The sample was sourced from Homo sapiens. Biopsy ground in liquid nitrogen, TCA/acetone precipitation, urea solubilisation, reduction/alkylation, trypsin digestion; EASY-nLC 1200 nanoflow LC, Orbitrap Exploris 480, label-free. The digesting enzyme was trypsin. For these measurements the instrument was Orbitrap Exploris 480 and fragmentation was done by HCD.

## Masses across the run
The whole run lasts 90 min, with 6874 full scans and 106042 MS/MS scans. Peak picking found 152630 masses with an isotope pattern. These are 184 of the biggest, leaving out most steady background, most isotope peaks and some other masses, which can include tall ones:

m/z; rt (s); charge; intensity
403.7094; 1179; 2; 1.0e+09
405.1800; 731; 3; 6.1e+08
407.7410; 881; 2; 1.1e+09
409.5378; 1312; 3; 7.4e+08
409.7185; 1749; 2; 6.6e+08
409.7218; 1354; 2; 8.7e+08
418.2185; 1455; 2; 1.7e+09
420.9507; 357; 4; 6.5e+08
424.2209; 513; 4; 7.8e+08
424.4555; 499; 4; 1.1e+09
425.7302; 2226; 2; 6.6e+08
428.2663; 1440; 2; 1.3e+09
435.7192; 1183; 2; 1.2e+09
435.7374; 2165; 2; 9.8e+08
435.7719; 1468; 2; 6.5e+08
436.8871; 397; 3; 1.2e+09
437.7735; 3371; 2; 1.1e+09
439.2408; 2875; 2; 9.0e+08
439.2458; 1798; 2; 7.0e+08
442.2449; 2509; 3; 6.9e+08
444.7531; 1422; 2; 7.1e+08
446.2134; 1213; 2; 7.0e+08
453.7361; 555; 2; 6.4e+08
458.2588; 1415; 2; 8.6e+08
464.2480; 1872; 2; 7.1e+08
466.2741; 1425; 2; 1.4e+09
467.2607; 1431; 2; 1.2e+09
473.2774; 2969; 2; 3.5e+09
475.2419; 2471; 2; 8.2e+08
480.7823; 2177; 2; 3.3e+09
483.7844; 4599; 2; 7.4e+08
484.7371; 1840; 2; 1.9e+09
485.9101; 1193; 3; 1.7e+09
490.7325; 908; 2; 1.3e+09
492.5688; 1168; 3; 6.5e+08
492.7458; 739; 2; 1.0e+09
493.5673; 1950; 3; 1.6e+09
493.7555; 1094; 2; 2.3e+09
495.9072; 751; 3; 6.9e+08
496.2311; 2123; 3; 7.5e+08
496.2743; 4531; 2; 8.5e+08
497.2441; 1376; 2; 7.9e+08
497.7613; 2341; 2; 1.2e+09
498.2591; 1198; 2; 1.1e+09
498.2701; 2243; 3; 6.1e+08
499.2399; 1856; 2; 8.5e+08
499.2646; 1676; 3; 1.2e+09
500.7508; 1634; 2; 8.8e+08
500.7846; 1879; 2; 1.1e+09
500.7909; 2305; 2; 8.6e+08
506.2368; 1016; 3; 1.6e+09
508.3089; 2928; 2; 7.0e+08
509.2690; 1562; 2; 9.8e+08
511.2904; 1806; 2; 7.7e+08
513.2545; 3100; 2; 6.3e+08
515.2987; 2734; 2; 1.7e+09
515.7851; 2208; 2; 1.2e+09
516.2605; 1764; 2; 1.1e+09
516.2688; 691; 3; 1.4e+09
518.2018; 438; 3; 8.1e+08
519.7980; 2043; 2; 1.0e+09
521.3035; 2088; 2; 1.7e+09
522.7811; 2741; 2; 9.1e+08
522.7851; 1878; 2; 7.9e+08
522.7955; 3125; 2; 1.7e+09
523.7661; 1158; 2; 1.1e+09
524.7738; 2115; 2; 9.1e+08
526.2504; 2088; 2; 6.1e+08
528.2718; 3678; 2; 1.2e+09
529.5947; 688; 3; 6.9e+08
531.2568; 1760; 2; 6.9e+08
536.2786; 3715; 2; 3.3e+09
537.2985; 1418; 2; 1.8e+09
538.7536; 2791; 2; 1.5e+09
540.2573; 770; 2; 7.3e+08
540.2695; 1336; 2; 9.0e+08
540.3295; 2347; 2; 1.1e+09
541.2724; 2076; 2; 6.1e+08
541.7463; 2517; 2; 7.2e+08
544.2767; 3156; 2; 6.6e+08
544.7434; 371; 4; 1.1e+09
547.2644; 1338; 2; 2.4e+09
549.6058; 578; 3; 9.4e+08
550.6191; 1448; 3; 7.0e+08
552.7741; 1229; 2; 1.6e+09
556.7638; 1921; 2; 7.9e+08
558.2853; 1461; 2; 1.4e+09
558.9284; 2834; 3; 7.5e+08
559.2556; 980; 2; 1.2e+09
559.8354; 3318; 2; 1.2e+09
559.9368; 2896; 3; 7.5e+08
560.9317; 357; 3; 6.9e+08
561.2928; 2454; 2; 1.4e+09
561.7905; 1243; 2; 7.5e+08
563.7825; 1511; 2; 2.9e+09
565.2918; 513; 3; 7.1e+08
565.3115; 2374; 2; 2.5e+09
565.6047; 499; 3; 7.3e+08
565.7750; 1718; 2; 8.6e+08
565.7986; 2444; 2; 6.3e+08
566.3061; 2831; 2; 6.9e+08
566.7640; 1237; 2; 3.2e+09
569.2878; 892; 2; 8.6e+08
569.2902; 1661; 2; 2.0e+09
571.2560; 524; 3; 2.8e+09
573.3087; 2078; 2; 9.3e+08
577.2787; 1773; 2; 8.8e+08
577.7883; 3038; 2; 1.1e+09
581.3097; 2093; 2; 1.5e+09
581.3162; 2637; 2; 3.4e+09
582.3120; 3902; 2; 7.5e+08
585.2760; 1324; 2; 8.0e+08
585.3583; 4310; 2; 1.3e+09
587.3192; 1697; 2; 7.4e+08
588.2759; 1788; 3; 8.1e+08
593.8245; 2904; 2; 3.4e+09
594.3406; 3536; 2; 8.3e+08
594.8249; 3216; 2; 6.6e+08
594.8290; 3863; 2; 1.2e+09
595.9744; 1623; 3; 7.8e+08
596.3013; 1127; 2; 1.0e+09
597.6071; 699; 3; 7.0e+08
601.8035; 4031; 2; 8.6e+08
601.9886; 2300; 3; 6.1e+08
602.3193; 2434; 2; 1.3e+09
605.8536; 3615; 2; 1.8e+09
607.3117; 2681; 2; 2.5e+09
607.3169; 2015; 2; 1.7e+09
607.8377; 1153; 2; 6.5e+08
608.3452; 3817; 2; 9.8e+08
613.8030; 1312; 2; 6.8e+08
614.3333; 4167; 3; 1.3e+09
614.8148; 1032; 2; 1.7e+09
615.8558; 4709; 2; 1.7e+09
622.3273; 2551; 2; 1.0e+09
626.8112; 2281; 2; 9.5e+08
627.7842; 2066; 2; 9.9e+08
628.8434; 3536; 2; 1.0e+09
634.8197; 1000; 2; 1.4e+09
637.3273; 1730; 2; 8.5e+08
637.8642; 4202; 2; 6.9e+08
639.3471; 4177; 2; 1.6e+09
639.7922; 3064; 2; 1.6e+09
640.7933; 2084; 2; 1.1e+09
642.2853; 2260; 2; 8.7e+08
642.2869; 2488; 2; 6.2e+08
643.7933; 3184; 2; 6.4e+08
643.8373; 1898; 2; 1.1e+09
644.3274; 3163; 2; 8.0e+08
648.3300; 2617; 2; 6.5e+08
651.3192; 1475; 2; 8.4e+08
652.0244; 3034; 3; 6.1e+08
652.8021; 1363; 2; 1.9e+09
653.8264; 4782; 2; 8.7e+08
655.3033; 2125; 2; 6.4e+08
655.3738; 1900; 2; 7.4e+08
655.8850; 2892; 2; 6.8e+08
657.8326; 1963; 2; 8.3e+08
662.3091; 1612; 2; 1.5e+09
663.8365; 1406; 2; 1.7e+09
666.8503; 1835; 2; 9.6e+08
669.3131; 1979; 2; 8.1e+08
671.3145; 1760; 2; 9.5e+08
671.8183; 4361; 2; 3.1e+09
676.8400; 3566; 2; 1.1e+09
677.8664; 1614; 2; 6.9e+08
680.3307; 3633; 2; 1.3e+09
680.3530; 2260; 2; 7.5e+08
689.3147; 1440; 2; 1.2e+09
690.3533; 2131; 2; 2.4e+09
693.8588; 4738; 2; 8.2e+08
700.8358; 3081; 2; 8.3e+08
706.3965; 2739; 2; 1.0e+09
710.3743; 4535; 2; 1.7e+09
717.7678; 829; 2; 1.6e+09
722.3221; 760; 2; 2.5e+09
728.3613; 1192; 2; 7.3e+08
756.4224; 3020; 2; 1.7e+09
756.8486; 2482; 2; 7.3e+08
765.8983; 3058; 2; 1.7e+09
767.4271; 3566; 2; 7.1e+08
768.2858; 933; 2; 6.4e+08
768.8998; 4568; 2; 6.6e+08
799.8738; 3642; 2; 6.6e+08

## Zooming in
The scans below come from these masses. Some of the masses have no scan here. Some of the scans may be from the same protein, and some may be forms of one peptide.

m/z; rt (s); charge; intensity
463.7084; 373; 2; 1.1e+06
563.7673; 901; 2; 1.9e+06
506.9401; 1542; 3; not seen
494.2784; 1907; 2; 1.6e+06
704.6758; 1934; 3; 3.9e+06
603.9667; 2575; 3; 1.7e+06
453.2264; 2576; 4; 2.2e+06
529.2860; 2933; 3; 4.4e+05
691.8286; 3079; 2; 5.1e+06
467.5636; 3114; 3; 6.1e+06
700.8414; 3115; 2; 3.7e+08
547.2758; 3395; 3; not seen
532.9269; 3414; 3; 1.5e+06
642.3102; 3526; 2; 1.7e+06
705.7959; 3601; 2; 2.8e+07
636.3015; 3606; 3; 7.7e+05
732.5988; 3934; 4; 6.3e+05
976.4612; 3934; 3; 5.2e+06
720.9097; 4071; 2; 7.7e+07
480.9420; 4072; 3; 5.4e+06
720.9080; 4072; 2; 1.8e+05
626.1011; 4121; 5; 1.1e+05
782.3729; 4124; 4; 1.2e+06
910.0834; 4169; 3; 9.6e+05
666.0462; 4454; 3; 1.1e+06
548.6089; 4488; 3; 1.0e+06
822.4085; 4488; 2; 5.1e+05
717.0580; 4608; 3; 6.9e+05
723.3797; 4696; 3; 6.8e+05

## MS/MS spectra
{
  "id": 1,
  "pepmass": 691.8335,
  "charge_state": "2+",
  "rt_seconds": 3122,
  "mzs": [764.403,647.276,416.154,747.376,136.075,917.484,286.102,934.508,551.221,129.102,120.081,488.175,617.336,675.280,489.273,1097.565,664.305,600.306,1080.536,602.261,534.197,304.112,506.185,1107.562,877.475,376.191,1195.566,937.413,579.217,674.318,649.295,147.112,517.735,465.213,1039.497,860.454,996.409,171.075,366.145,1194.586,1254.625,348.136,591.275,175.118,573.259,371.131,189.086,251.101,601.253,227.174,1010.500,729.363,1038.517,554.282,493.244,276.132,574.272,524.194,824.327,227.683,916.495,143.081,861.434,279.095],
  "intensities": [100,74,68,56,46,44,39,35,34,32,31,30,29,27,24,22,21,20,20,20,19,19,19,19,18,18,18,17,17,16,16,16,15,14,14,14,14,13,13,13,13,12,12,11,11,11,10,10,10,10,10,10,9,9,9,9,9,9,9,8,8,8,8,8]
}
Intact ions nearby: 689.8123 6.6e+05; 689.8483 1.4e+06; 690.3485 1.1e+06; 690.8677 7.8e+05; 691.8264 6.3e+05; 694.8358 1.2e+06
Assigned peaks: y1 = 175.118, y3 = 376.191, y4 = 489.273, y5 = 617.336, y6 = 764.403, y7 = 877.475, y8 = 934.508, y9 = 1097.565, y10 = 1194.586, b2 = 189.086, b3 = 286.102, b5 = 506.185, y5-NH3 = 600.306, y6-NH3 = 747.376, y7-NH3 = 860.454, y8-H2O = 916.495, y8-NH3 = 917.484, y9-NH3 = 1080.536, b2-H2O = 171.075, b5-H2O = 488.175, b6-H2O = 601.253, int. FQ = 276.132, imm F = 120.081, imm Y = 136.075
ID: STD(-h2o)YGIFQINSR
Chance of being right: 0.85
Source protein: Lysozyme C (LYZ, P61626)

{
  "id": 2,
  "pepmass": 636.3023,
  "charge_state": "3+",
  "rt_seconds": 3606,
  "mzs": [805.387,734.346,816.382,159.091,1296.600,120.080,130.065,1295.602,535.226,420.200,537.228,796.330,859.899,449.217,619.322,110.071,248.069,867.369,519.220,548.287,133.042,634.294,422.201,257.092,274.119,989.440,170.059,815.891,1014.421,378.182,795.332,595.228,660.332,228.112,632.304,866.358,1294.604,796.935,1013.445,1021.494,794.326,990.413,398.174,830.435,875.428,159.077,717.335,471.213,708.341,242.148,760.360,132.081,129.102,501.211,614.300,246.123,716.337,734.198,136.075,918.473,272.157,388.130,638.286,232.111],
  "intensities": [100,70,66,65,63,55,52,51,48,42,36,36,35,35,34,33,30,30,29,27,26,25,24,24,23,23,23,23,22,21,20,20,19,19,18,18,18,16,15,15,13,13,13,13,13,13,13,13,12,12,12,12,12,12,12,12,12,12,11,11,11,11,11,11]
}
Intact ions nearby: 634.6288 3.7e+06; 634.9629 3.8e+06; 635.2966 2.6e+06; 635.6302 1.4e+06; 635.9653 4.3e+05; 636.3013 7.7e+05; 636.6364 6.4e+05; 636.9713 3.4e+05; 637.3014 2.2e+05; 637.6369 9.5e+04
Assigned peaks: y3 = 378.182, y4 = 449.217, y5 = 548.287, y6 = 619.322, y7 = 734.346, y8 = 805.387, y9 = 918.473, y16^2 = 830.435, b2 = 248.069, b5 = 519.220, b6 = 632.304, b7 = 760.360, b9 = 989.440, y1-H2O = 129.102, y7-H2O = 716.337, y7-NH3 = 717.335, b4-H2O = 388.130, b5-H2O = 501.211, b6-H2O = 614.300, int. AVA = 242.148, imm C(cam) = 133.042
ID: SC(cam)SALLQDNIADAVAC(cam)AK
Chance of being right: 0.99
Source protein: Lysozyme C (LYZ, P61626)

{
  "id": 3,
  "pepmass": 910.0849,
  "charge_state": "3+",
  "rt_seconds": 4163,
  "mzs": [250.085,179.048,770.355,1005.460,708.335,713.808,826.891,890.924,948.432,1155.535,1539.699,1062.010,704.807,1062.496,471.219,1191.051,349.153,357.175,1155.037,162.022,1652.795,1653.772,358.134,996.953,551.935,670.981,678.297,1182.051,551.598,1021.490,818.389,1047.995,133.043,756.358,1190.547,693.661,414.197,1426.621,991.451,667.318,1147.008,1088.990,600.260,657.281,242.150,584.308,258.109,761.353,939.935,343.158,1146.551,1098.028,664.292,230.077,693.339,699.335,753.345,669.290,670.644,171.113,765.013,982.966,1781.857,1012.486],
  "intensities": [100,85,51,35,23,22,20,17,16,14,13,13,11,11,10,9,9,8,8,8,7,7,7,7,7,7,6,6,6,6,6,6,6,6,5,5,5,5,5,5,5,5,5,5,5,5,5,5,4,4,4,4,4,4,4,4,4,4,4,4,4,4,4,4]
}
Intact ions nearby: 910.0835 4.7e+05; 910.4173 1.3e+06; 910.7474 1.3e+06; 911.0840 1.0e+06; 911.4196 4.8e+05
Assigned peaks: y1 = 179.048, y2 = 250.085, y3 = 349.153, b10 = 1021.490, b13^2 = 678.297, b14 = 1426.621, b14^2 = 713.808, b15 = 1539.699, b15^2 = 770.355, b16 = 1652.795, b16^2 = 826.891, b17^2 = 890.924, b18^2 = 948.432, b19^2 = 1005.460, b20^2 = 1062.010, b22^2 = 1155.037, b23^2 = 1190.547, b8-H2O = 753.345, b13-H2O^2 = 669.290, b14-H2O^2 = 704.807, b15-H2O^2 = 761.353, b16-NH3^2 = 818.389, b18-NH3^2 = 939.935, b19-NH3^2 = 996.953, b21-NH3^2 = 1088.990, b23-NH3^2 = 1182.051, a2 = 171.113, int. DN = 230.077, int. LQ = 242.150, int. ADA = 258.109, int. DNI = 343.158, int. LQD = 357.175, int. QDN = 358.134, int. DNIA = 414.197, int. LQDN = 471.219, imm C(cam) = 133.043, b22^2 iso1 = 1155.535, b23^2 iso1 = 1191.051
ID: TPGAVNAC(cam)HLSC(cam)SALLQDNIADAVAC(cam)
Chance of being right: 0.99
Source protein: Lysozyme C (LYZ, P61626)

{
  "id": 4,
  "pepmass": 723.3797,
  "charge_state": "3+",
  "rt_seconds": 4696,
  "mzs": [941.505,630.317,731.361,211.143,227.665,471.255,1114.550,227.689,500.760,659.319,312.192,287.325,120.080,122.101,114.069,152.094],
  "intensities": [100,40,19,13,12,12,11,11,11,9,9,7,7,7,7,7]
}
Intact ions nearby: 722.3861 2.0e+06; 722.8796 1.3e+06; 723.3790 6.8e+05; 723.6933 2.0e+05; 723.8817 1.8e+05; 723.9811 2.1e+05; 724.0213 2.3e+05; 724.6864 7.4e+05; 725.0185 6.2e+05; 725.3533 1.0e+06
Assigned peaks: y2^2 = 152.094, y5 = 630.317, y6 = 731.361, y8 = 941.505, y8^2 = 471.255, b11 = 1114.550, int. IP = 211.143, int. PLT = 312.192
ID: EVIGGLC(cam)SLANIPLTPETQR
Chance of being right: 0.90
Source protein: Transcription factor AP-4 (TFAP4, Q01664)

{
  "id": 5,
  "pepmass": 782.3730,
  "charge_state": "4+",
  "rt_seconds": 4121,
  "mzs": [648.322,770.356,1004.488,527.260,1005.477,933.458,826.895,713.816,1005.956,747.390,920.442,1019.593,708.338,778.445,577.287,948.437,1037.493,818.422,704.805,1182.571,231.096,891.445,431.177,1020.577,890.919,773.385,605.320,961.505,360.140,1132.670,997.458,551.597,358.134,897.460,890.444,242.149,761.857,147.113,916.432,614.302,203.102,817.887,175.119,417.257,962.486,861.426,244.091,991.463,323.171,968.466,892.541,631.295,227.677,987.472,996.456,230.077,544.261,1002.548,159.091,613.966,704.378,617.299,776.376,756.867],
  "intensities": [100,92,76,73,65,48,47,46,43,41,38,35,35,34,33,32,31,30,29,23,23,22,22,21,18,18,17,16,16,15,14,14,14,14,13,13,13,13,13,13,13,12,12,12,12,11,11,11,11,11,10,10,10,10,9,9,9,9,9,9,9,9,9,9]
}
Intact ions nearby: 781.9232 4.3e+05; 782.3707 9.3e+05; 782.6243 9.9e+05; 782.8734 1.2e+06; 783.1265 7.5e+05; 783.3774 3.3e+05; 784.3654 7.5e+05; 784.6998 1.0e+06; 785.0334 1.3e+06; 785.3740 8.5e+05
Compared with scan 3, this peptide measures about 398.23 Da heavier. Shared peaks include scan 3's b14^2, b15^2, b16^2, b17^2 and b18^2. Shifted by that mass: that scan's y1 to 577.287 (y4 here), y2 to 648.322 (y5 here), y3 to 747.390 (y6 here).
Assigned peaks: y1 = 175.119, y3 = 417.257, y4 = 577.287, y5 = 648.322, y6 = 747.390, y7 = 818.422, y8 = 933.458, y9 = 1004.488, b14^2 = 713.816, b15^2 = 770.356, b16^2 = 826.895, b17^2 = 890.919, b18^2 = 948.437, y5-NH3 = 631.295, y8-NH3 = 916.432, y9-NH3 = 987.472, b14-H2O^2 = 704.805, b16-H2O^2 = 817.887, b19-H2O^2 = 996.456, int. DN = 230.077, int. LQ = 242.149, int. QD = 244.091, int. QDN = 358.134
ID: TPGAVNAC(cam)HLSC(cam)SALLQDNIADAVAC(cam)AK(carb)R
Chance of being right: 0.90
Source protein: Lysozyme C (LYZ, P61626)

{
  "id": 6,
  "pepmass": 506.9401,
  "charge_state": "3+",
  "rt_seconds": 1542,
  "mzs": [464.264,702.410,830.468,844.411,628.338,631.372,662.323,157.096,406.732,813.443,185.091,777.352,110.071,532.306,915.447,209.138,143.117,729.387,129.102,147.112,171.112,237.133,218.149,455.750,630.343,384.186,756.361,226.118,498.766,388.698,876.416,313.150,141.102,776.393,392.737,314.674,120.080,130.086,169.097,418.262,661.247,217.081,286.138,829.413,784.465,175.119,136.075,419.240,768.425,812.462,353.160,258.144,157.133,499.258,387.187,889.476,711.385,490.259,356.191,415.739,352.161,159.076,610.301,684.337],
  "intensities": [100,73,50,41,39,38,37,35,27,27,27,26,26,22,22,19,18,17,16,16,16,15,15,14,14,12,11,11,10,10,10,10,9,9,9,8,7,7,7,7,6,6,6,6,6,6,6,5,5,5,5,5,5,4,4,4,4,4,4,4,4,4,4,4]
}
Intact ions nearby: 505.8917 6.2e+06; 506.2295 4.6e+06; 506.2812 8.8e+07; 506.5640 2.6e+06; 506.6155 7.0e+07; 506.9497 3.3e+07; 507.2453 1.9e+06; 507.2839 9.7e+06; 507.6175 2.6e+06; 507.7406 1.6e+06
Assigned peaks: y1 = 147.112, y5 = 630.343, y12^2 = 711.385, b2 = 169.097, b4 = 419.240, b7 = 776.393, b7^2 = 388.698, b8 = 889.476, y1-H2O = 129.102, y1-NH3 = 130.086, y2-H2O = 258.144, a2 = 141.102, imm H = 110.071
ID: PALHIEDLPEKEK
Chance of being right: 0.90
Source protein: Guanine nucleotide-binding protein G(I)/G(S)/G(O) subunit gamma-11 (GNG11, P61952)

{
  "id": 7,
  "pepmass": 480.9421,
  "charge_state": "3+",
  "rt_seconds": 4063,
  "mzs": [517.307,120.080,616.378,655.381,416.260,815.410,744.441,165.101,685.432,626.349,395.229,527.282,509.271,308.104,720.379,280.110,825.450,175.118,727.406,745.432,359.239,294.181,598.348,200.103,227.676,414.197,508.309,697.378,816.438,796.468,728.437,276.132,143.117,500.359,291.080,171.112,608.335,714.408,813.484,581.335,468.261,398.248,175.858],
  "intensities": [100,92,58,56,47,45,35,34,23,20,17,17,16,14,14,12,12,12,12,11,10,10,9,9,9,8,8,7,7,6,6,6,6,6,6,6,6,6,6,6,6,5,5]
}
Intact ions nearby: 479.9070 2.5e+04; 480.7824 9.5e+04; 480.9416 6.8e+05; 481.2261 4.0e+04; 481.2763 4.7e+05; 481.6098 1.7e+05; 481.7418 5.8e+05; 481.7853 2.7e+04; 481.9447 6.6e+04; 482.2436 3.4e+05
Assigned peaks: y1 = 175.118, y3 = 359.239, y4 = 416.260, y5 = 517.307, y6 = 616.378, y7 = 744.441, b2 = 171.112, b6 = 527.282, b7 = 626.349, b8 = 697.378, b9 = 825.450, y4-H2O = 398.248, y7-NH3 = 727.406, b6-H2O = 509.271, b7-H2O = 608.335, a2 = 143.117, int. AQ = 200.103, int. DVAQ = 414.197
ID: LGLGADVAQVTGALR
Chance of being right: 0.99
Source protein: Matrix metalloproteinase-9 (MMP9, P14780)

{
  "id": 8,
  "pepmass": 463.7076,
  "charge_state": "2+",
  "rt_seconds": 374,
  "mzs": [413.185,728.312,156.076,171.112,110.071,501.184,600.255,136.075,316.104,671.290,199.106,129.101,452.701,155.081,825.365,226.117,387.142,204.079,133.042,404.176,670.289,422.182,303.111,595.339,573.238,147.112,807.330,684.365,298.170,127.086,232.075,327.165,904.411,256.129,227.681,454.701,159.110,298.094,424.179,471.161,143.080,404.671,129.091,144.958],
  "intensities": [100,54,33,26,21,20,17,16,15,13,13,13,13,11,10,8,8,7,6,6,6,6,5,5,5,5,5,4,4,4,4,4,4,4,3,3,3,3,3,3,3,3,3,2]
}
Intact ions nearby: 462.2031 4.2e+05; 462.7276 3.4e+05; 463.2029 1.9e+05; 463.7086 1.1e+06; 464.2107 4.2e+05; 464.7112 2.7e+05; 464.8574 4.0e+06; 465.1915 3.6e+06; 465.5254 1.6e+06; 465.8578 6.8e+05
Assigned peaks: y1 = 156.076, y2 = 316.104, y3 = 387.142, y4 = 501.184, y5 = 600.255, y6 = 671.290, y7 = 728.312, y8 = 825.365, y8^2 = 413.185, b2 = 199.106, b3 = 256.129, b4 = 327.165, y2-H2O = 298.094, y8-NH3^2 = 404.671, a2 = 171.112, parent-H2O^2 = 454.701, int. PG-CO = 127.086, int. PG = 155.081, int. AC(cam)-CO = 204.079, int. PGA = 226.117, int. AC(cam) = 232.075, imm H = 110.071, imm C(cam) = 133.042
ID: TPGAVNAC(cam)H
Chance of being right: 0.99
Source protein: Lysozyme C (LYZ, P61626)

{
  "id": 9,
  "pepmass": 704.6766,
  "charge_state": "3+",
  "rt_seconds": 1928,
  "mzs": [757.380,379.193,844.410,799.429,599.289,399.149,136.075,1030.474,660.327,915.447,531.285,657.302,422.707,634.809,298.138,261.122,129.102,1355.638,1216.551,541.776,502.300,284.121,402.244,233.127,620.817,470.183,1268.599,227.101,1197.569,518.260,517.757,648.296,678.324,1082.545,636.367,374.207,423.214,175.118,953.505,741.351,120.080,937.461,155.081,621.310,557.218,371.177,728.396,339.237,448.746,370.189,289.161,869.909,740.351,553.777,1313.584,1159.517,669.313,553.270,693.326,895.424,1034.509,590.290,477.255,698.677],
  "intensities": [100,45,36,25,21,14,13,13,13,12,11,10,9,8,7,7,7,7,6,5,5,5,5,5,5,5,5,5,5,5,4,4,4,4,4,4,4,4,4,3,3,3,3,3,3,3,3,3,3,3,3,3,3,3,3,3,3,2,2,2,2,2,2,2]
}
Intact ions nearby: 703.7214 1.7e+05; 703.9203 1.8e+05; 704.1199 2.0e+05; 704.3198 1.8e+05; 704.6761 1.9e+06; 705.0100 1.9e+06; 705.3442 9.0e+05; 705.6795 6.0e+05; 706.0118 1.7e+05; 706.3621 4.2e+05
Assigned peaks: nothing assigned
ID: not identified

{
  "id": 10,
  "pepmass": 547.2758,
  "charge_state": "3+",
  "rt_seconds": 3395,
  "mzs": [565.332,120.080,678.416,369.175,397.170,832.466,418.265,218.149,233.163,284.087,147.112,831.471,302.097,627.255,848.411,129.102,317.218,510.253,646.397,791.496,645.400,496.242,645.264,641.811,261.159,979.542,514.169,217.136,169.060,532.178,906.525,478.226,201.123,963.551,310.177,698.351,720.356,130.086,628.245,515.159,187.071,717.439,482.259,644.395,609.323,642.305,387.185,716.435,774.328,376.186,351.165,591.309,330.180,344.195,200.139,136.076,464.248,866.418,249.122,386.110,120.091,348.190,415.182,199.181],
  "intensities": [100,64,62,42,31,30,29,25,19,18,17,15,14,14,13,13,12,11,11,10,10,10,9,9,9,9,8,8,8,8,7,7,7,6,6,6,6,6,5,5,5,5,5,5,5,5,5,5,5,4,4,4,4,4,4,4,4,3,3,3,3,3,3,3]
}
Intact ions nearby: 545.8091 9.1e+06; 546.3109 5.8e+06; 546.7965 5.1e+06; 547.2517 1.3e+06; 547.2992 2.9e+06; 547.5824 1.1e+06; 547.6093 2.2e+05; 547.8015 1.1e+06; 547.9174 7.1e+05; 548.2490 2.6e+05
Assigned peaks: nothing assigned
ID: no peptide assigned
Several fragments fit a peptide of similar m/z: EGDLLFTVAK, 2+, precursor 546.80. Ions: y1 = 147.112, b2 = 187.071, y2 = 218.149, b3 = 302.097, y3 = 317.218, b4 = 415.182, y4 = 418.265, y5 = 565.332, y6 = 678.416, y8 = 906.525, y9 = 963.551

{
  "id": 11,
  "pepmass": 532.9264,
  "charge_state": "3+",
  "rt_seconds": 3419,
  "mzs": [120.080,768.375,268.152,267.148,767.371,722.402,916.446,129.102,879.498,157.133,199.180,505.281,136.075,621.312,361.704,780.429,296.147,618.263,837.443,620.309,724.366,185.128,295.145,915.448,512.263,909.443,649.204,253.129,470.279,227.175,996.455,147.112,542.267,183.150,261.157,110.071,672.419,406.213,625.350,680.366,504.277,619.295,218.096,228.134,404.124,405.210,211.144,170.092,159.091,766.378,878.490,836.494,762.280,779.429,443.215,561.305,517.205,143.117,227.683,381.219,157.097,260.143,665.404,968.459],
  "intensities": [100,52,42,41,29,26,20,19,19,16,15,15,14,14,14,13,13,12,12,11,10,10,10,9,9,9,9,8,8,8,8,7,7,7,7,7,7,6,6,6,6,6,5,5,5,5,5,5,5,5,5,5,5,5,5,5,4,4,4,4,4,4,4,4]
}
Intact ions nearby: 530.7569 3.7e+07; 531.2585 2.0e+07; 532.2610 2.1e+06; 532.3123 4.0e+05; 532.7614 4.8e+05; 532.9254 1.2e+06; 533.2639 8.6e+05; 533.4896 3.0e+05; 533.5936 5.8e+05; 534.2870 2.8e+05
Assigned peaks: y2 = 253.129, y3 = 381.219, y4 = 512.263, y5 = 625.350, y6 = 722.402, y6^2 = 361.704, b5 = 649.204, b6 = 762.280, a2 = 218.096, imm H = 110.071
ID: NMC(cam)NELLPIMKPH
Chance of being right: 0.90
Source protein: Carbonyl reductase [NADPH] 3 (CBR3, O75828)

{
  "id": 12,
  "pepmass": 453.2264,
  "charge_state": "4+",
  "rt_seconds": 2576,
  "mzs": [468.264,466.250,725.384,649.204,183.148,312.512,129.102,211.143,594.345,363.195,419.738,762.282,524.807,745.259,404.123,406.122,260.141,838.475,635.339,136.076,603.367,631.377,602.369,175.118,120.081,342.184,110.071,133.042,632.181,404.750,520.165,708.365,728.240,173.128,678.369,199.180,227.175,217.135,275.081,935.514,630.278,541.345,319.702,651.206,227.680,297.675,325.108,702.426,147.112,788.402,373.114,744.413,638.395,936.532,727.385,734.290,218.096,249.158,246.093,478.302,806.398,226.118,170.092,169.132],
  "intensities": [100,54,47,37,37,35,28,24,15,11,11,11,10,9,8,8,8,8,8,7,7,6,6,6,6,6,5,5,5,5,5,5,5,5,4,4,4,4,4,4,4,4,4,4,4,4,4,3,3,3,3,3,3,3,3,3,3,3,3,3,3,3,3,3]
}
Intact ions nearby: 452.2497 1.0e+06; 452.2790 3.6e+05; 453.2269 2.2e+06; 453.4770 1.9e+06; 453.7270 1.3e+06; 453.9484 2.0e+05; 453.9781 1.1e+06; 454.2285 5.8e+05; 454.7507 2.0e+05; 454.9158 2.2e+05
Against scan 11, this peptide measures about 213.12 Da heavier. The peaks in common include that scan's b5 and b6. Shifted by that mass: that scan's y2 to 466.250 (y4 here), y3 to 594.345 (y5 here), y4 to 725.384 (y6 here), y5 to 838.475 (y7 here), y6 to 935.514 (y8 here).
Assigned peaks: y1 = 175.118, y4 = 466.250, y5 = 594.345, y5^2 = 297.675, y6 = 725.384, y6^2 = 363.195, y7 = 838.475, y7^2 = 419.738, y8 = 935.514, y8^2 = 468.264, y8^3 = 312.512, y9^2 = 524.807, b2 = 246.093, b3 = 406.122, b4 = 520.165, b5 = 649.204, b6 = 762.282, y6-NH3 = 708.365, b5-NH3 = 632.181, b6-NH3 = 745.259, a2 = 218.096, a6 = 734.290, int. LP-CO = 183.148, int. LL-CO = 199.180, int. LP = 211.143, int. LL = 227.175, int. MK = 260.141, int. C(cam)N = 275.081, int. PIM = 342.184, int. C(cam)NE = 404.123, imm H = 110.071, imm C(cam) = 133.042
ID: NMC(cam)NELLPIMKPHGR
Chance of being right: 0.99
Source protein: Carbonyl reductase [NADPH] 3 (CBR3, O75828)

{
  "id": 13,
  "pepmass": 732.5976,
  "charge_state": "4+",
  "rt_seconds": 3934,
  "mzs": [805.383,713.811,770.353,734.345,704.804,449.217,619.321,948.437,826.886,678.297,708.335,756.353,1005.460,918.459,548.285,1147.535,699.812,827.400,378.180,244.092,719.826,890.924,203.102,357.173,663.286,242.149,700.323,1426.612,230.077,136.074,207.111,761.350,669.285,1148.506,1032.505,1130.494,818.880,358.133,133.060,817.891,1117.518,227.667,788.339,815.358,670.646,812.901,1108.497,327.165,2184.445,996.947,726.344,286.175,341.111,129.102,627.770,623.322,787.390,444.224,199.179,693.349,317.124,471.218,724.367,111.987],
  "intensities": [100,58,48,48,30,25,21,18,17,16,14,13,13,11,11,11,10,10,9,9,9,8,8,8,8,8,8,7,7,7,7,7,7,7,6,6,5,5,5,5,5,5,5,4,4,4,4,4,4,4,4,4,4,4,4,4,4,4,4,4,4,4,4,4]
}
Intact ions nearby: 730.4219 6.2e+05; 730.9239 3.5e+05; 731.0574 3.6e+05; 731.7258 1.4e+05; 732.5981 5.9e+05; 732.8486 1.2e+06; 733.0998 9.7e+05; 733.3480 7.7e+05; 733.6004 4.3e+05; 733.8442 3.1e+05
Relative to scan 3, this peptide measures about 199.13 Da heavier. Recurring here: scan 3's b13^2, b14, b14^2, b15^2, b16^2, b17^2, b18^2 and b19^2. Moved by the same mass: that scan's y1 to 378.180 (y3 here), y2 to 449.217 (y4 here), y3 to 548.285 (y5 here).
Assigned peaks: y3 = 378.180, y4 = 449.217, y5 = 548.285, y6 = 619.321, y7 = 734.345, y8 = 805.383, y9 = 918.459, y10 = 1032.505, y11 = 1147.535, b4 = 327.165, b13^2 = 678.297, b14 = 1426.612, b14^2 = 713.811, b15^2 = 770.353, b16^2 = 826.886, b17^2 = 890.924, b18^2 = 948.437, b19^2 = 1005.460, y1-H2O = 129.102, b13-H2O^2 = 669.285, b14-H2O^2 = 704.804, b15-H2O^2 = 761.350, b16-H2O^2 = 817.891, b19-NH3^2 = 996.947, int. DN = 230.077, int. LQ = 242.149, int. QD = 244.092, int. LQD = 357.173, int. QDN = 358.133, int. LQDN = 471.218
ID: TPGAVNAC(cam)HLSC(cam)SALLQDNIADAVAC(cam)AK
Chance of being right: 0.99
Source protein: Lysozyme C (LYZ, P61626)

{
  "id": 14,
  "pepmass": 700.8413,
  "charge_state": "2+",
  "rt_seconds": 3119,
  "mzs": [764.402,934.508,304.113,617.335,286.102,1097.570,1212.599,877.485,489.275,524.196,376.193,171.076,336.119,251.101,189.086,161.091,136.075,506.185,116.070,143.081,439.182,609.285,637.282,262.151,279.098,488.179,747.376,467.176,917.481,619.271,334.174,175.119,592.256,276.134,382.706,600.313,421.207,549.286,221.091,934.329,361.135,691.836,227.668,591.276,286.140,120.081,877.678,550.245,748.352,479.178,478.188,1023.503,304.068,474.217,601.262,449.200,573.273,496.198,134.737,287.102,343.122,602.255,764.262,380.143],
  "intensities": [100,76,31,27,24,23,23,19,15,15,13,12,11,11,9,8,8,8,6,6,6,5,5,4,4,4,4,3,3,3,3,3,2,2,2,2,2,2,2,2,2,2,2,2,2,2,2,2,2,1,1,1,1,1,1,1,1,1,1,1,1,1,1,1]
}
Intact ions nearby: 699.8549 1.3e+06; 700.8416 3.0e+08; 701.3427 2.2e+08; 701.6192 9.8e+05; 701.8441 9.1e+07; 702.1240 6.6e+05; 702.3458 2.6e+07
Relative to scan 1, the neutral mass is about 18.02 Da heavier. Recurring here: that scan's y1, y3, y4, y5, y6, y7, y8 and y9. Shifted by that mass: that scan's b3 to 304.113, b5 to 524.196, y10 to 1212.599.
Assigned peaks: y1 = 175.119, y2 = 262.151, y3 = 376.193, y4 = 489.275, y5 = 617.335, y6 = 764.402, y6^2 = 382.706, y7 = 877.485, y8 = 934.508, y9 = 1097.570, y9^2 = 549.286, y10 = 1212.599, b2 = 189.086, b3 = 304.113, b4 = 467.176, b5 = 524.196, b6 = 637.282, y5-NH3 = 600.313, y6-NH3 = 747.376, y8-NH3 = 917.481, b2-H2O = 171.076, b3-H2O = 286.102, b5-H2O = 506.185, b6-H2O = 619.271, a2 = 161.091, a4 = 439.182, a6 = 609.285, parent-H2O^2 = 691.836, int. YG = 221.091, int. DY-CO = 251.101, int. FQ = 276.134, int. DY = 279.098, int. YGI = 334.174, int. DYG = 336.119, int. TDY = 380.143, int. DYGI = 449.200, imm F = 120.081, imm Y = 136.075
ID: STDYGIFQINSR
Chance of being right: 0.99
Source protein: Lysozyme C (LYZ, P61626)

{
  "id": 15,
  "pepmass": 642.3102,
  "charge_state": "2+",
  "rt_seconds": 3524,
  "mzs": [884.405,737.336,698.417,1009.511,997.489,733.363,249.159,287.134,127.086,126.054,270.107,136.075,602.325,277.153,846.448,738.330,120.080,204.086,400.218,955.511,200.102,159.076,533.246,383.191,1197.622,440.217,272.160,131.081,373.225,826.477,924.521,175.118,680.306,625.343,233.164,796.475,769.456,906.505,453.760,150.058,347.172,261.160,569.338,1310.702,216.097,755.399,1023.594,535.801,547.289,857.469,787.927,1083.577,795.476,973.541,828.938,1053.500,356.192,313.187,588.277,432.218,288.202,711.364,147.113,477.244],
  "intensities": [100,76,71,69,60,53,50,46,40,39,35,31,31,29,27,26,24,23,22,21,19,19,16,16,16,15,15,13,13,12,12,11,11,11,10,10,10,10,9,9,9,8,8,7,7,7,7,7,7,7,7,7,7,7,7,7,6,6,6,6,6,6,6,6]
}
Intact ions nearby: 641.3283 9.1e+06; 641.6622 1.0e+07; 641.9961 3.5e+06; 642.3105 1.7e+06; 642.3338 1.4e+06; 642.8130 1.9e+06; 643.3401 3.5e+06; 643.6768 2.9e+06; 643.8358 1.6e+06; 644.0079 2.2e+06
Assigned peaks: y1 = 175.118, y4 = 533.246, y6 = 737.336, y7 = 884.405, y8 = 997.489, b2 = 287.134, b3 = 400.218, b4 = 547.289, y3-NH3 = 356.192, b2-NH3 = 270.107, b3-NH3 = 383.191, b6-H2O = 733.363, imm F = 120.080
ID: DK(carb)LFGFC(cam)PTR
Chance of being right: 0.80
Could also be: (carb)-DKLFGFC(cam)PTR, 0.10
Localization is not certain.
Source protein: Matrix metalloproteinase-9 (MMP9, P14780)

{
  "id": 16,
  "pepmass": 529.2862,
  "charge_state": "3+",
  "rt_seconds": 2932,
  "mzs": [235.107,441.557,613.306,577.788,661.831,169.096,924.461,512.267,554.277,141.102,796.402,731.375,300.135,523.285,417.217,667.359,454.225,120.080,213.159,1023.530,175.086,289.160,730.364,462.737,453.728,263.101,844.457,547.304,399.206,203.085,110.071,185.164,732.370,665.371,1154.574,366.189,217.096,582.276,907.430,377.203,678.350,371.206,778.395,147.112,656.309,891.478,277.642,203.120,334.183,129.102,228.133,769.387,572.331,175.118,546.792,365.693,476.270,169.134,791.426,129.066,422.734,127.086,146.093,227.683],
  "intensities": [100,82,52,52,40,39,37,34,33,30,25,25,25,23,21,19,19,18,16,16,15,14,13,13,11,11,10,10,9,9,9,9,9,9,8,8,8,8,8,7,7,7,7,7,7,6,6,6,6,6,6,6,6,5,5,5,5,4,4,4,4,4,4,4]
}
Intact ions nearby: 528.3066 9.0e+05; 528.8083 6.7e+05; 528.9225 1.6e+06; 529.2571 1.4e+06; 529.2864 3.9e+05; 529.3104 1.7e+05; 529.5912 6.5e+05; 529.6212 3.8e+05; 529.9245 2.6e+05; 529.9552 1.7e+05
Assigned peaks: y1 = 147.112, y3 = 377.203, y4 = 476.270, y5 = 547.304, y6 = 678.350, y7 = 791.426, y10^2 = 572.331, y11^2 = 665.371, y1-H2O = 129.102, b4-NH3 = 582.276, b6-NH3 = 778.395, b7-NH3 = 891.478, b9-H2O^2 = 546.792, parent-H2O^3 = 523.285
ID: QQWRPVLMAVTEK
Chance of being right: 0.90
Source protein: Beta-2-syntrophin (SNTB2, Q13425)
Probable second peptide in the scan: DFPAMVQELHQGGR, 3+, precursor 528.92. Ions: y1 = 175.118, b2 = 263.101, y3 = 289.160, y4 = 417.217, y5 = 554.277, y6 = 667.359, y7 = 796.402, y8 = 924.461, y9 = 1023.530, y10 = 1154.574

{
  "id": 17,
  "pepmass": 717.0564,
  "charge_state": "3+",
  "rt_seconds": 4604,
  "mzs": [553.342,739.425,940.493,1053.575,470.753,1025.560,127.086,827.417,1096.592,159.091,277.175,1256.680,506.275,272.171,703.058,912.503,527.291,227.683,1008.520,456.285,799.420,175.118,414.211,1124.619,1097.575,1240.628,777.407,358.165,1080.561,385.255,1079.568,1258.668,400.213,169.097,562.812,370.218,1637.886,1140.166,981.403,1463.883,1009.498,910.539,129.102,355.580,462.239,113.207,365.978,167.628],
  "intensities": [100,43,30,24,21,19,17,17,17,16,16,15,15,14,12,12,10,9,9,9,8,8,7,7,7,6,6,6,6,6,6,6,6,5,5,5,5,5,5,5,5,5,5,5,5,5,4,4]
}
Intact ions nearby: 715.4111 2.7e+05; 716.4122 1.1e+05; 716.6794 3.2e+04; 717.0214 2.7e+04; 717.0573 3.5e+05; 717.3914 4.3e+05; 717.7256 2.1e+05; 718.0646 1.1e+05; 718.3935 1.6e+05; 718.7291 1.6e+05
Assigned peaks: y1 = 175.118, y2 = 272.171, y3 = 385.255, y4 = 456.285, y5 = 553.342, y5^2 = 277.175, y6 = 739.425, y6^2 = 370.218, y7 = 910.539, y8 = 1025.560, y9 = 1096.592, b8 = 827.417, b8^2 = 414.211, b9 = 940.493, b9^2 = 470.753, b10 = 1053.575, b10^2 = 527.291, b11 = 1124.619, b11^2 = 562.812, y8-NH3 = 1008.520, y9-NH3 = 1079.568, b9-NH3^2 = 462.239, a8 = 799.420, a9 = 912.503, int. PA = 169.097, imm W = 159.091
ID: GSRPQGPFLIADK(carb)WPALPR
Chance of being right: 0.90
Source protein: Matrix metalloproteinase-9 (MMP9, P14780)

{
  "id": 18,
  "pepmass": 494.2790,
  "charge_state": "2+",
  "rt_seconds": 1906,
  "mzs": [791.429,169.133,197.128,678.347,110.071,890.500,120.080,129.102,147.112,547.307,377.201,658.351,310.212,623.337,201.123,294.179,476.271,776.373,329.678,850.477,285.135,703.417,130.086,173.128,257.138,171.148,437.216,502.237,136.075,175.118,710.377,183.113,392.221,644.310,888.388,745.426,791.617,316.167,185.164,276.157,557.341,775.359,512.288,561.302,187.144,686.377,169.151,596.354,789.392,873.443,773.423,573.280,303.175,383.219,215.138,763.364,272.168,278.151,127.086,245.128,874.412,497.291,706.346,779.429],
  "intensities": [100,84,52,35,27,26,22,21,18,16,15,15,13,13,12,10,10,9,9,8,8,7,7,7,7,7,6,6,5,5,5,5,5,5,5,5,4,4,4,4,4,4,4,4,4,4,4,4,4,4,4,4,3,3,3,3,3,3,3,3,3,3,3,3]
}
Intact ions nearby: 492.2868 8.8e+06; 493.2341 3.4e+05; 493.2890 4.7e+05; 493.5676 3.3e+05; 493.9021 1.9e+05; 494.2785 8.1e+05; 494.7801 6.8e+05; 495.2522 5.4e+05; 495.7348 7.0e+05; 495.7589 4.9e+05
Against scan 16, the neutral mass is about 598.29 Da lighter. Shared peaks include that scan's y1, y3, y4, y5, y6 and y7.
Assigned peaks: y1 = 147.112, y2 = 276.157, y3 = 377.201, y4 = 476.271, y5 = 547.307, y6 = 678.347, y7 = 791.429, y8 = 890.500, b2 = 197.128, b3 = 310.212, b5 = 512.288, y1-H2O = 129.102, y1-NH3 = 130.086, y7-H2O = 773.423, a2 = 169.133, int. VT-CO = 173.128, int. VT-H2O = 183.113, int. VT = 201.123, int. LMA = 316.167
ID: PVLMAVTEK
Chance of being right: 0.99
Source protein: Beta-2-syntrophin (SNTB2, Q13425)

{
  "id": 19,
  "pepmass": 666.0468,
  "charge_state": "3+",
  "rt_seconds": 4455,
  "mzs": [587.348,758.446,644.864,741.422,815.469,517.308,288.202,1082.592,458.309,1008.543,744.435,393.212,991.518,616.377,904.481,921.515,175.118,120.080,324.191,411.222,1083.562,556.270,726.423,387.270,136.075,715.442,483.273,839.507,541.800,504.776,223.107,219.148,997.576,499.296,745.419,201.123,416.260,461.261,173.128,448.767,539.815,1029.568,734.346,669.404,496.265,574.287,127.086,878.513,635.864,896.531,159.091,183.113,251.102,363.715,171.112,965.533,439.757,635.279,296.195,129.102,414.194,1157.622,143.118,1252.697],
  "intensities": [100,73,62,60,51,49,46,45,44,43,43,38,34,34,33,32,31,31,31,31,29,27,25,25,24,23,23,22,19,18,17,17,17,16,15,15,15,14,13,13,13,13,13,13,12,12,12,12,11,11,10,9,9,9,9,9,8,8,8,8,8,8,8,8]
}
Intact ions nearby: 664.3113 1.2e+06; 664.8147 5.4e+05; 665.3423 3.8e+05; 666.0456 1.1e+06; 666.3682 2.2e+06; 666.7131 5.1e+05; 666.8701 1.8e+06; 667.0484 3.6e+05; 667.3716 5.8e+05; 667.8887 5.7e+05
Relative to scan 7, the neutral mass is about 555.31 Da heavier. Recurring here: scan 7's y1, y4, y5, y6 and y7. Moved by the same mass: scan 7's b2 to 726.423 (b6 here), b6 to 1082.592 (b10 here), b8 to 1252.697 (b12 here).
Assigned peaks: y1 = 175.118, y2 = 288.202, y4 = 416.260, y5 = 517.308, y6 = 616.377, y7 = 744.435, y8 = 815.469, y10 = 1029.568, y12 = 1157.622, y13^2 = 635.864, b5 = 669.404, b6 = 726.423, b6^2 = 363.715, b7 = 839.507, b8 = 896.531, b8^2 = 448.767, b10 = 1082.592, b10^2 = 541.800, b12 = 1252.697, y5-H2O = 499.296, b2-NH3^2 = 127.086, b8-H2O = 878.513, b8-H2O^2 = 439.757, int. DVAQ = 414.194
ID: RLDK(carb)LGLGADVAQVTGALR
Chance of being right: 0.85
Source protein: Matrix metalloproteinase-9 (MMP9, P14780)

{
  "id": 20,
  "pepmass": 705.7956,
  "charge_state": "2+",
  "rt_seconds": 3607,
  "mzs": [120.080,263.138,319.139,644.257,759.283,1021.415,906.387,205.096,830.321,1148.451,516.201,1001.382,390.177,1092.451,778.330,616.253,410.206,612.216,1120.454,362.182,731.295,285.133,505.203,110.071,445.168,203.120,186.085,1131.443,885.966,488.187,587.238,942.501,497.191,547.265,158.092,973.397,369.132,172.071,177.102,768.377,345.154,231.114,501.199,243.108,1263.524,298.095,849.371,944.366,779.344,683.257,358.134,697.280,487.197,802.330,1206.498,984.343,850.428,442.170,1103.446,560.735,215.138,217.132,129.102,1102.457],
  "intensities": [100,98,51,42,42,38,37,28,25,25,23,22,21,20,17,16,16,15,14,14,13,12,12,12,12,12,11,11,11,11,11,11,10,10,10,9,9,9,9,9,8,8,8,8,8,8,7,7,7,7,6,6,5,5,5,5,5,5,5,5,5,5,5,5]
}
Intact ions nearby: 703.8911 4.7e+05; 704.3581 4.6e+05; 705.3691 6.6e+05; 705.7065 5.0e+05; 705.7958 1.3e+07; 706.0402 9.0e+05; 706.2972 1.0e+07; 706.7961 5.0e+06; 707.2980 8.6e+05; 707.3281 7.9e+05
Assigned peaks: y2 = 263.138, y3 = 410.206, y4 = 547.265, y6 = 778.330, y7 = 849.371, y8 = 906.387, y9 = 1021.415, y10 = 1092.451, y11 = 1206.498, y12 = 1263.524, b2 = 205.096, b3 = 319.139, b4 = 390.177, b5 = 505.203, b10 = 1001.382, b10^2 = 501.199, b11 = 1148.451, b5-H2O = 487.197, a2 = 177.102, a4 = 362.182, a10 = 973.397, a11 = 1120.454, parent-NH3^2 = 697.280, int. NA-CO = 158.092, int. GN = 172.071, int. NA = 186.085, int. GNA = 243.108, int. HF = 285.133, int. C(cam)H = 298.095, int. GNAD = 358.134, int. AC(cam)H = 369.132, int. AC(cam)HF = 516.201, imm H = 110.071, imm F = 120.080
ID: FGNADGAAC(cam)HFPF
Chance of being right: 0.99
Source protein: Matrix metalloproteinase-9 (MMP9, P14780)

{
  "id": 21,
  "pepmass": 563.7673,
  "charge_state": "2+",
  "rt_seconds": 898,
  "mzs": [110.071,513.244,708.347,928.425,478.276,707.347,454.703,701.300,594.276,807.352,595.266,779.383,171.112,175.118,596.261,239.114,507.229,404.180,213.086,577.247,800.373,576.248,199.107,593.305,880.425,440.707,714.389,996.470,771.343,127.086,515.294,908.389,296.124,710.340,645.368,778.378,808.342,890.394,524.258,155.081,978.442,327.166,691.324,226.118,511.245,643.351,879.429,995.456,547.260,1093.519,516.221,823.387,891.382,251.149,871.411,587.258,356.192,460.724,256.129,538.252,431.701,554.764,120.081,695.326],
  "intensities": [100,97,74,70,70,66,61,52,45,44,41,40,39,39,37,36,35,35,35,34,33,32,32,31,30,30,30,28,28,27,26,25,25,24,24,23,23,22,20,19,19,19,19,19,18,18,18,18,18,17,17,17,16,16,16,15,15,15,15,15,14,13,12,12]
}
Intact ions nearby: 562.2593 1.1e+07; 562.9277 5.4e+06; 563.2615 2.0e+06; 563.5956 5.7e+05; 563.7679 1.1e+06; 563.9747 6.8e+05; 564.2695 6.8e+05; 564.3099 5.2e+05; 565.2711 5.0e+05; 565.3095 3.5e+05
Relative to scan 8, this peptide measures about 200.12 Da heavier. Shared peaks include that scan's b2, b3 and b4. Moved by the same mass: scan 8's y1 to 356.192 (y3 here), y2 to 516.221 (y4 here), y3 to 587.258 (y5 here), y4 to 701.300 (y6 here), y5 to 800.373 (y7 here).
Assigned peaks: y3 = 356.192, y4 = 516.221, y5 = 587.258, y6 = 701.300, y7 = 800.373, y8 = 871.411, y9 = 928.425, y10^2 = 513.244, b2 = 199.107, b3 = 256.129, b4 = 327.166, b8 = 771.343, b9^2 = 454.703, b10^2 = 511.245, b7-H2O = 593.305, b9-H2O = 890.394, b9-NH3 = 891.382, a2 = 171.112, parent-H2O^2 = 554.764, int. PGA = 226.118, imm H = 110.071
ID: TPGAVNAC(cam)HLS
Chance of being right: 0.99
Source protein: Lysozyme C (LYZ, P61626)

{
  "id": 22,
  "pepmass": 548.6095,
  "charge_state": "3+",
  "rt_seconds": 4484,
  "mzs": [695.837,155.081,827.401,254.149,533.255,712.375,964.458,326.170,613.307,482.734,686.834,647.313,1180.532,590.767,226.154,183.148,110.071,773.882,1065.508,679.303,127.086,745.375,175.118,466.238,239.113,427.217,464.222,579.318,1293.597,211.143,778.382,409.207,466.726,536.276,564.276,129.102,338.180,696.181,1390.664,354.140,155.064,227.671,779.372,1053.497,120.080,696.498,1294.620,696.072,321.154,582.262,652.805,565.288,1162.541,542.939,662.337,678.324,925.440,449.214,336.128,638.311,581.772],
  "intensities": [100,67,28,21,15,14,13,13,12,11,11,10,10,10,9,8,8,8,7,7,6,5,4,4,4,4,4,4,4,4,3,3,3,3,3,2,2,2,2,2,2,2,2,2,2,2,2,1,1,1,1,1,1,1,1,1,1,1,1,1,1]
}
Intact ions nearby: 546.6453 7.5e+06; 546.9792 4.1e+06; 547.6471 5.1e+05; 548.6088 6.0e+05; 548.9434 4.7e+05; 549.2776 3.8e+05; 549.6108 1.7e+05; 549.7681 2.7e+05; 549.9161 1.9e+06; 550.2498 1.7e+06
Assigned peaks: y1 = 175.118, y2 = 338.180, y3 = 466.238, y4 = 613.307, y5 = 712.375, y6 = 827.401, y7 = 964.458, y7^2 = 482.734, y8 = 1065.508, y8^2 = 533.255, y9 = 1180.532, y9^2 = 590.767, y10^2 = 647.313, y11 = 1390.664, y11^2 = 695.837, y12^2 = 745.375, y13^2 = 773.882, b2 = 155.081, b3 = 254.149, b8^2 = 409.207, b9^2 = 466.726, y2-NH3 = 321.154, y3-NH3 = 449.214, y9-NH3^2 = 582.262, y10-H2O^2 = 638.311, y11-H2O^2 = 686.834, a2 = 127.086, a3 = 226.154, parent-NH3^3 = 542.939, int. PL-CO = 183.148, int. PL = 211.143, int. TH = 239.113, int. PLD = 326.170, int. DTH-H2O = 336.128, int. DTH = 354.140, int. PLDT = 427.217, int. PLDTH = 564.276, int. PLDTHD = 679.303, imm H = 110.071, imm F = 120.080
ID: PGVPLDTHDVFQYR
Chance of being right: 0.99
Source protein: Matrix metalloproteinase-9 (MMP9, P14780)

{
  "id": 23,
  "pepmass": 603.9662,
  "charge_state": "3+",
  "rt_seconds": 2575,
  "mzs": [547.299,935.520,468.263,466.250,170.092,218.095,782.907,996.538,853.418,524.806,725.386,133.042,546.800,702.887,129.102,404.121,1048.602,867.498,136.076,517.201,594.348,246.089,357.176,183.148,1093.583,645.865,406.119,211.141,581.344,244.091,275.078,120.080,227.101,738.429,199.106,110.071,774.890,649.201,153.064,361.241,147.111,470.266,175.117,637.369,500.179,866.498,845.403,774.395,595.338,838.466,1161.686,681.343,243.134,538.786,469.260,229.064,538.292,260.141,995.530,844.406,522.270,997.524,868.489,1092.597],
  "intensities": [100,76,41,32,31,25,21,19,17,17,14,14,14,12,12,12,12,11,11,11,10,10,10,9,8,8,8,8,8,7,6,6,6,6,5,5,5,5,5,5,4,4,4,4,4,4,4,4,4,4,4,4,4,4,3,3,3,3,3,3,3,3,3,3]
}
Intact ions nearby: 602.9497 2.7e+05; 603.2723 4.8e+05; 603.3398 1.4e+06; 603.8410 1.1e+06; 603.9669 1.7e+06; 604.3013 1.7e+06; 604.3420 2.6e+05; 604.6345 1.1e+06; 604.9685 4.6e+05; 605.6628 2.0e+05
The same neutral mass as scan 12, at another charge and at about the same time. Recurring here: scan 12's y1, y4, y5, y6, y7, y8, y8^2 and y9^2.
Assigned peaks: y1 = 175.117, y4 = 466.250, y5 = 594.348, y6 = 725.386, y7 = 838.466, y8 = 935.520, y8^2 = 468.263, y9 = 1048.602, y9^2 = 524.806, y10 = 1161.686, y10^2 = 581.344, y11^2 = 645.865, y12^2 = 702.887, y13^2 = 782.907, y13^3 = 522.270, b2 = 246.089, b3 = 406.119, b5 = 649.201, y13-NH3^2 = 774.395, b2-NH3 = 229.064, a2 = 218.095, int. LP-CO = 183.148, int. LP = 211.141, int. EL = 243.134, int. NE = 244.091, int. MK = 260.141, int. C(cam)N = 275.078, int. NEL = 357.176, int. C(cam)NE = 404.121, int. C(cam)NEL = 517.201, imm H = 110.071, imm C(cam) = 133.042, y13-NH3^2 iso1 = 774.890
ID: NMC(cam)NELLPIMKPHGR
Chance of being right: 0.99
Source protein: Carbonyl reductase [NADPH] 3 (CBR3, O75828)

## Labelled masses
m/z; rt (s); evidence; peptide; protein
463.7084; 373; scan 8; TPGAVNAC(cam)H; LYZ
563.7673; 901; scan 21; TPGAVNAC(cam)HLS; LYZ
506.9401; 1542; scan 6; PALHIEDLPEKEK; GNG11
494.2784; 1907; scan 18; PVLMAVTEK; SNTB2
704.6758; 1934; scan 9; unknown; -
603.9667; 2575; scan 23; NMC(cam)NELLPIMKPHGR; CBR3
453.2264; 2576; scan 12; NMC(cam)NELLPIMKPHGR; CBR3
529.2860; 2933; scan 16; QQWRPVLMAVTEK; SNTB2
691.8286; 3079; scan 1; STD(-h2o)YGIFQINSR; LYZ
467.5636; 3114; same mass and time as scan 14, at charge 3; STDYGIFQINSR; LYZ
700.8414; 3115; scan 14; STDYGIFQINSR; LYZ
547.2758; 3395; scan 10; unknown; -
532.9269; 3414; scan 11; NMC(cam)NELLPIMKPH; CBR3
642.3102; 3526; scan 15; DK(carb)LFGFC(cam)PTR (site uncertain); MMP9
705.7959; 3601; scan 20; FGNADGAAC(cam)HFPF; MMP9
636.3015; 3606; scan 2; SC(cam)SALLQDNIADAVAC(cam)AK; LYZ
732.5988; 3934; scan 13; TPGAVNAC(cam)HLSC(cam)SALLQDNIADAVAC(cam)AK; LYZ
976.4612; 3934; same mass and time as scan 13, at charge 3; TPGAVNAC(cam)HLSC(cam)SALLQDNIADAVAC(cam)AK; LYZ
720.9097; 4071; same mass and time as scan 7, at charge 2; LGLGADVAQVTGALR; MMP9
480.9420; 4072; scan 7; LGLGADVAQVTGALR; MMP9
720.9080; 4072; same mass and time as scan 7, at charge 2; LGLGADVAQVTGALR; MMP9
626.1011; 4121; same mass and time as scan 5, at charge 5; TPGAVNAC(cam)HLSC(cam)SALLQDNIADAVAC(cam)AK(carb)R; LYZ
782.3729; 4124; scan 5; TPGAVNAC(cam)HLSC(cam)SALLQDNIADAVAC(cam)AK(carb)R; LYZ
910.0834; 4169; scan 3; TPGAVNAC(cam)HLSC(cam)SALLQDNIADAVAC(cam); LYZ
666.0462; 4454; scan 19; RLDK(carb)LGLGADVAQVTGALR; MMP9
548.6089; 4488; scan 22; PGVPLDTHDVFQYR; MMP9
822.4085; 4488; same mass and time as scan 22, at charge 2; PGVPLDTHDVFQYR; MMP9
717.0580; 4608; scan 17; GSRPQGPFLIADK(carb)WPALPR; MMP9
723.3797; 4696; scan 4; EVIGGLC(cam)SLANIPLTPETQR; TFAP4

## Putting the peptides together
- Scans 1, 2, 3, 5, 8, 13, 14 and 21: 7 peptides of Lysozyme C (LYZ, P61626). These scans cover residues 69-80 and 88-116 of its 148 residues.
- Scans 7, 15, 17, 19, 20 and 22: 6 peptides of Matrix metalloproteinase-9 (MMP9, P14780). These scans cover residues 222-234, 323-332, 547-565, 600-618 and 655-668 of its 707 residues.
- Scans 11, 12 and 23: 2 peptides of Carbonyl reductase [NADPH] 3 (CBR3, O75828). These scans cover residues 120-134 of its 277 residues.
- Scans 16 and 18: 2 peptides of Beta-2-syntrophin (SNTB2, Q13425). These scans cover residues 343-355 of its 540 residues.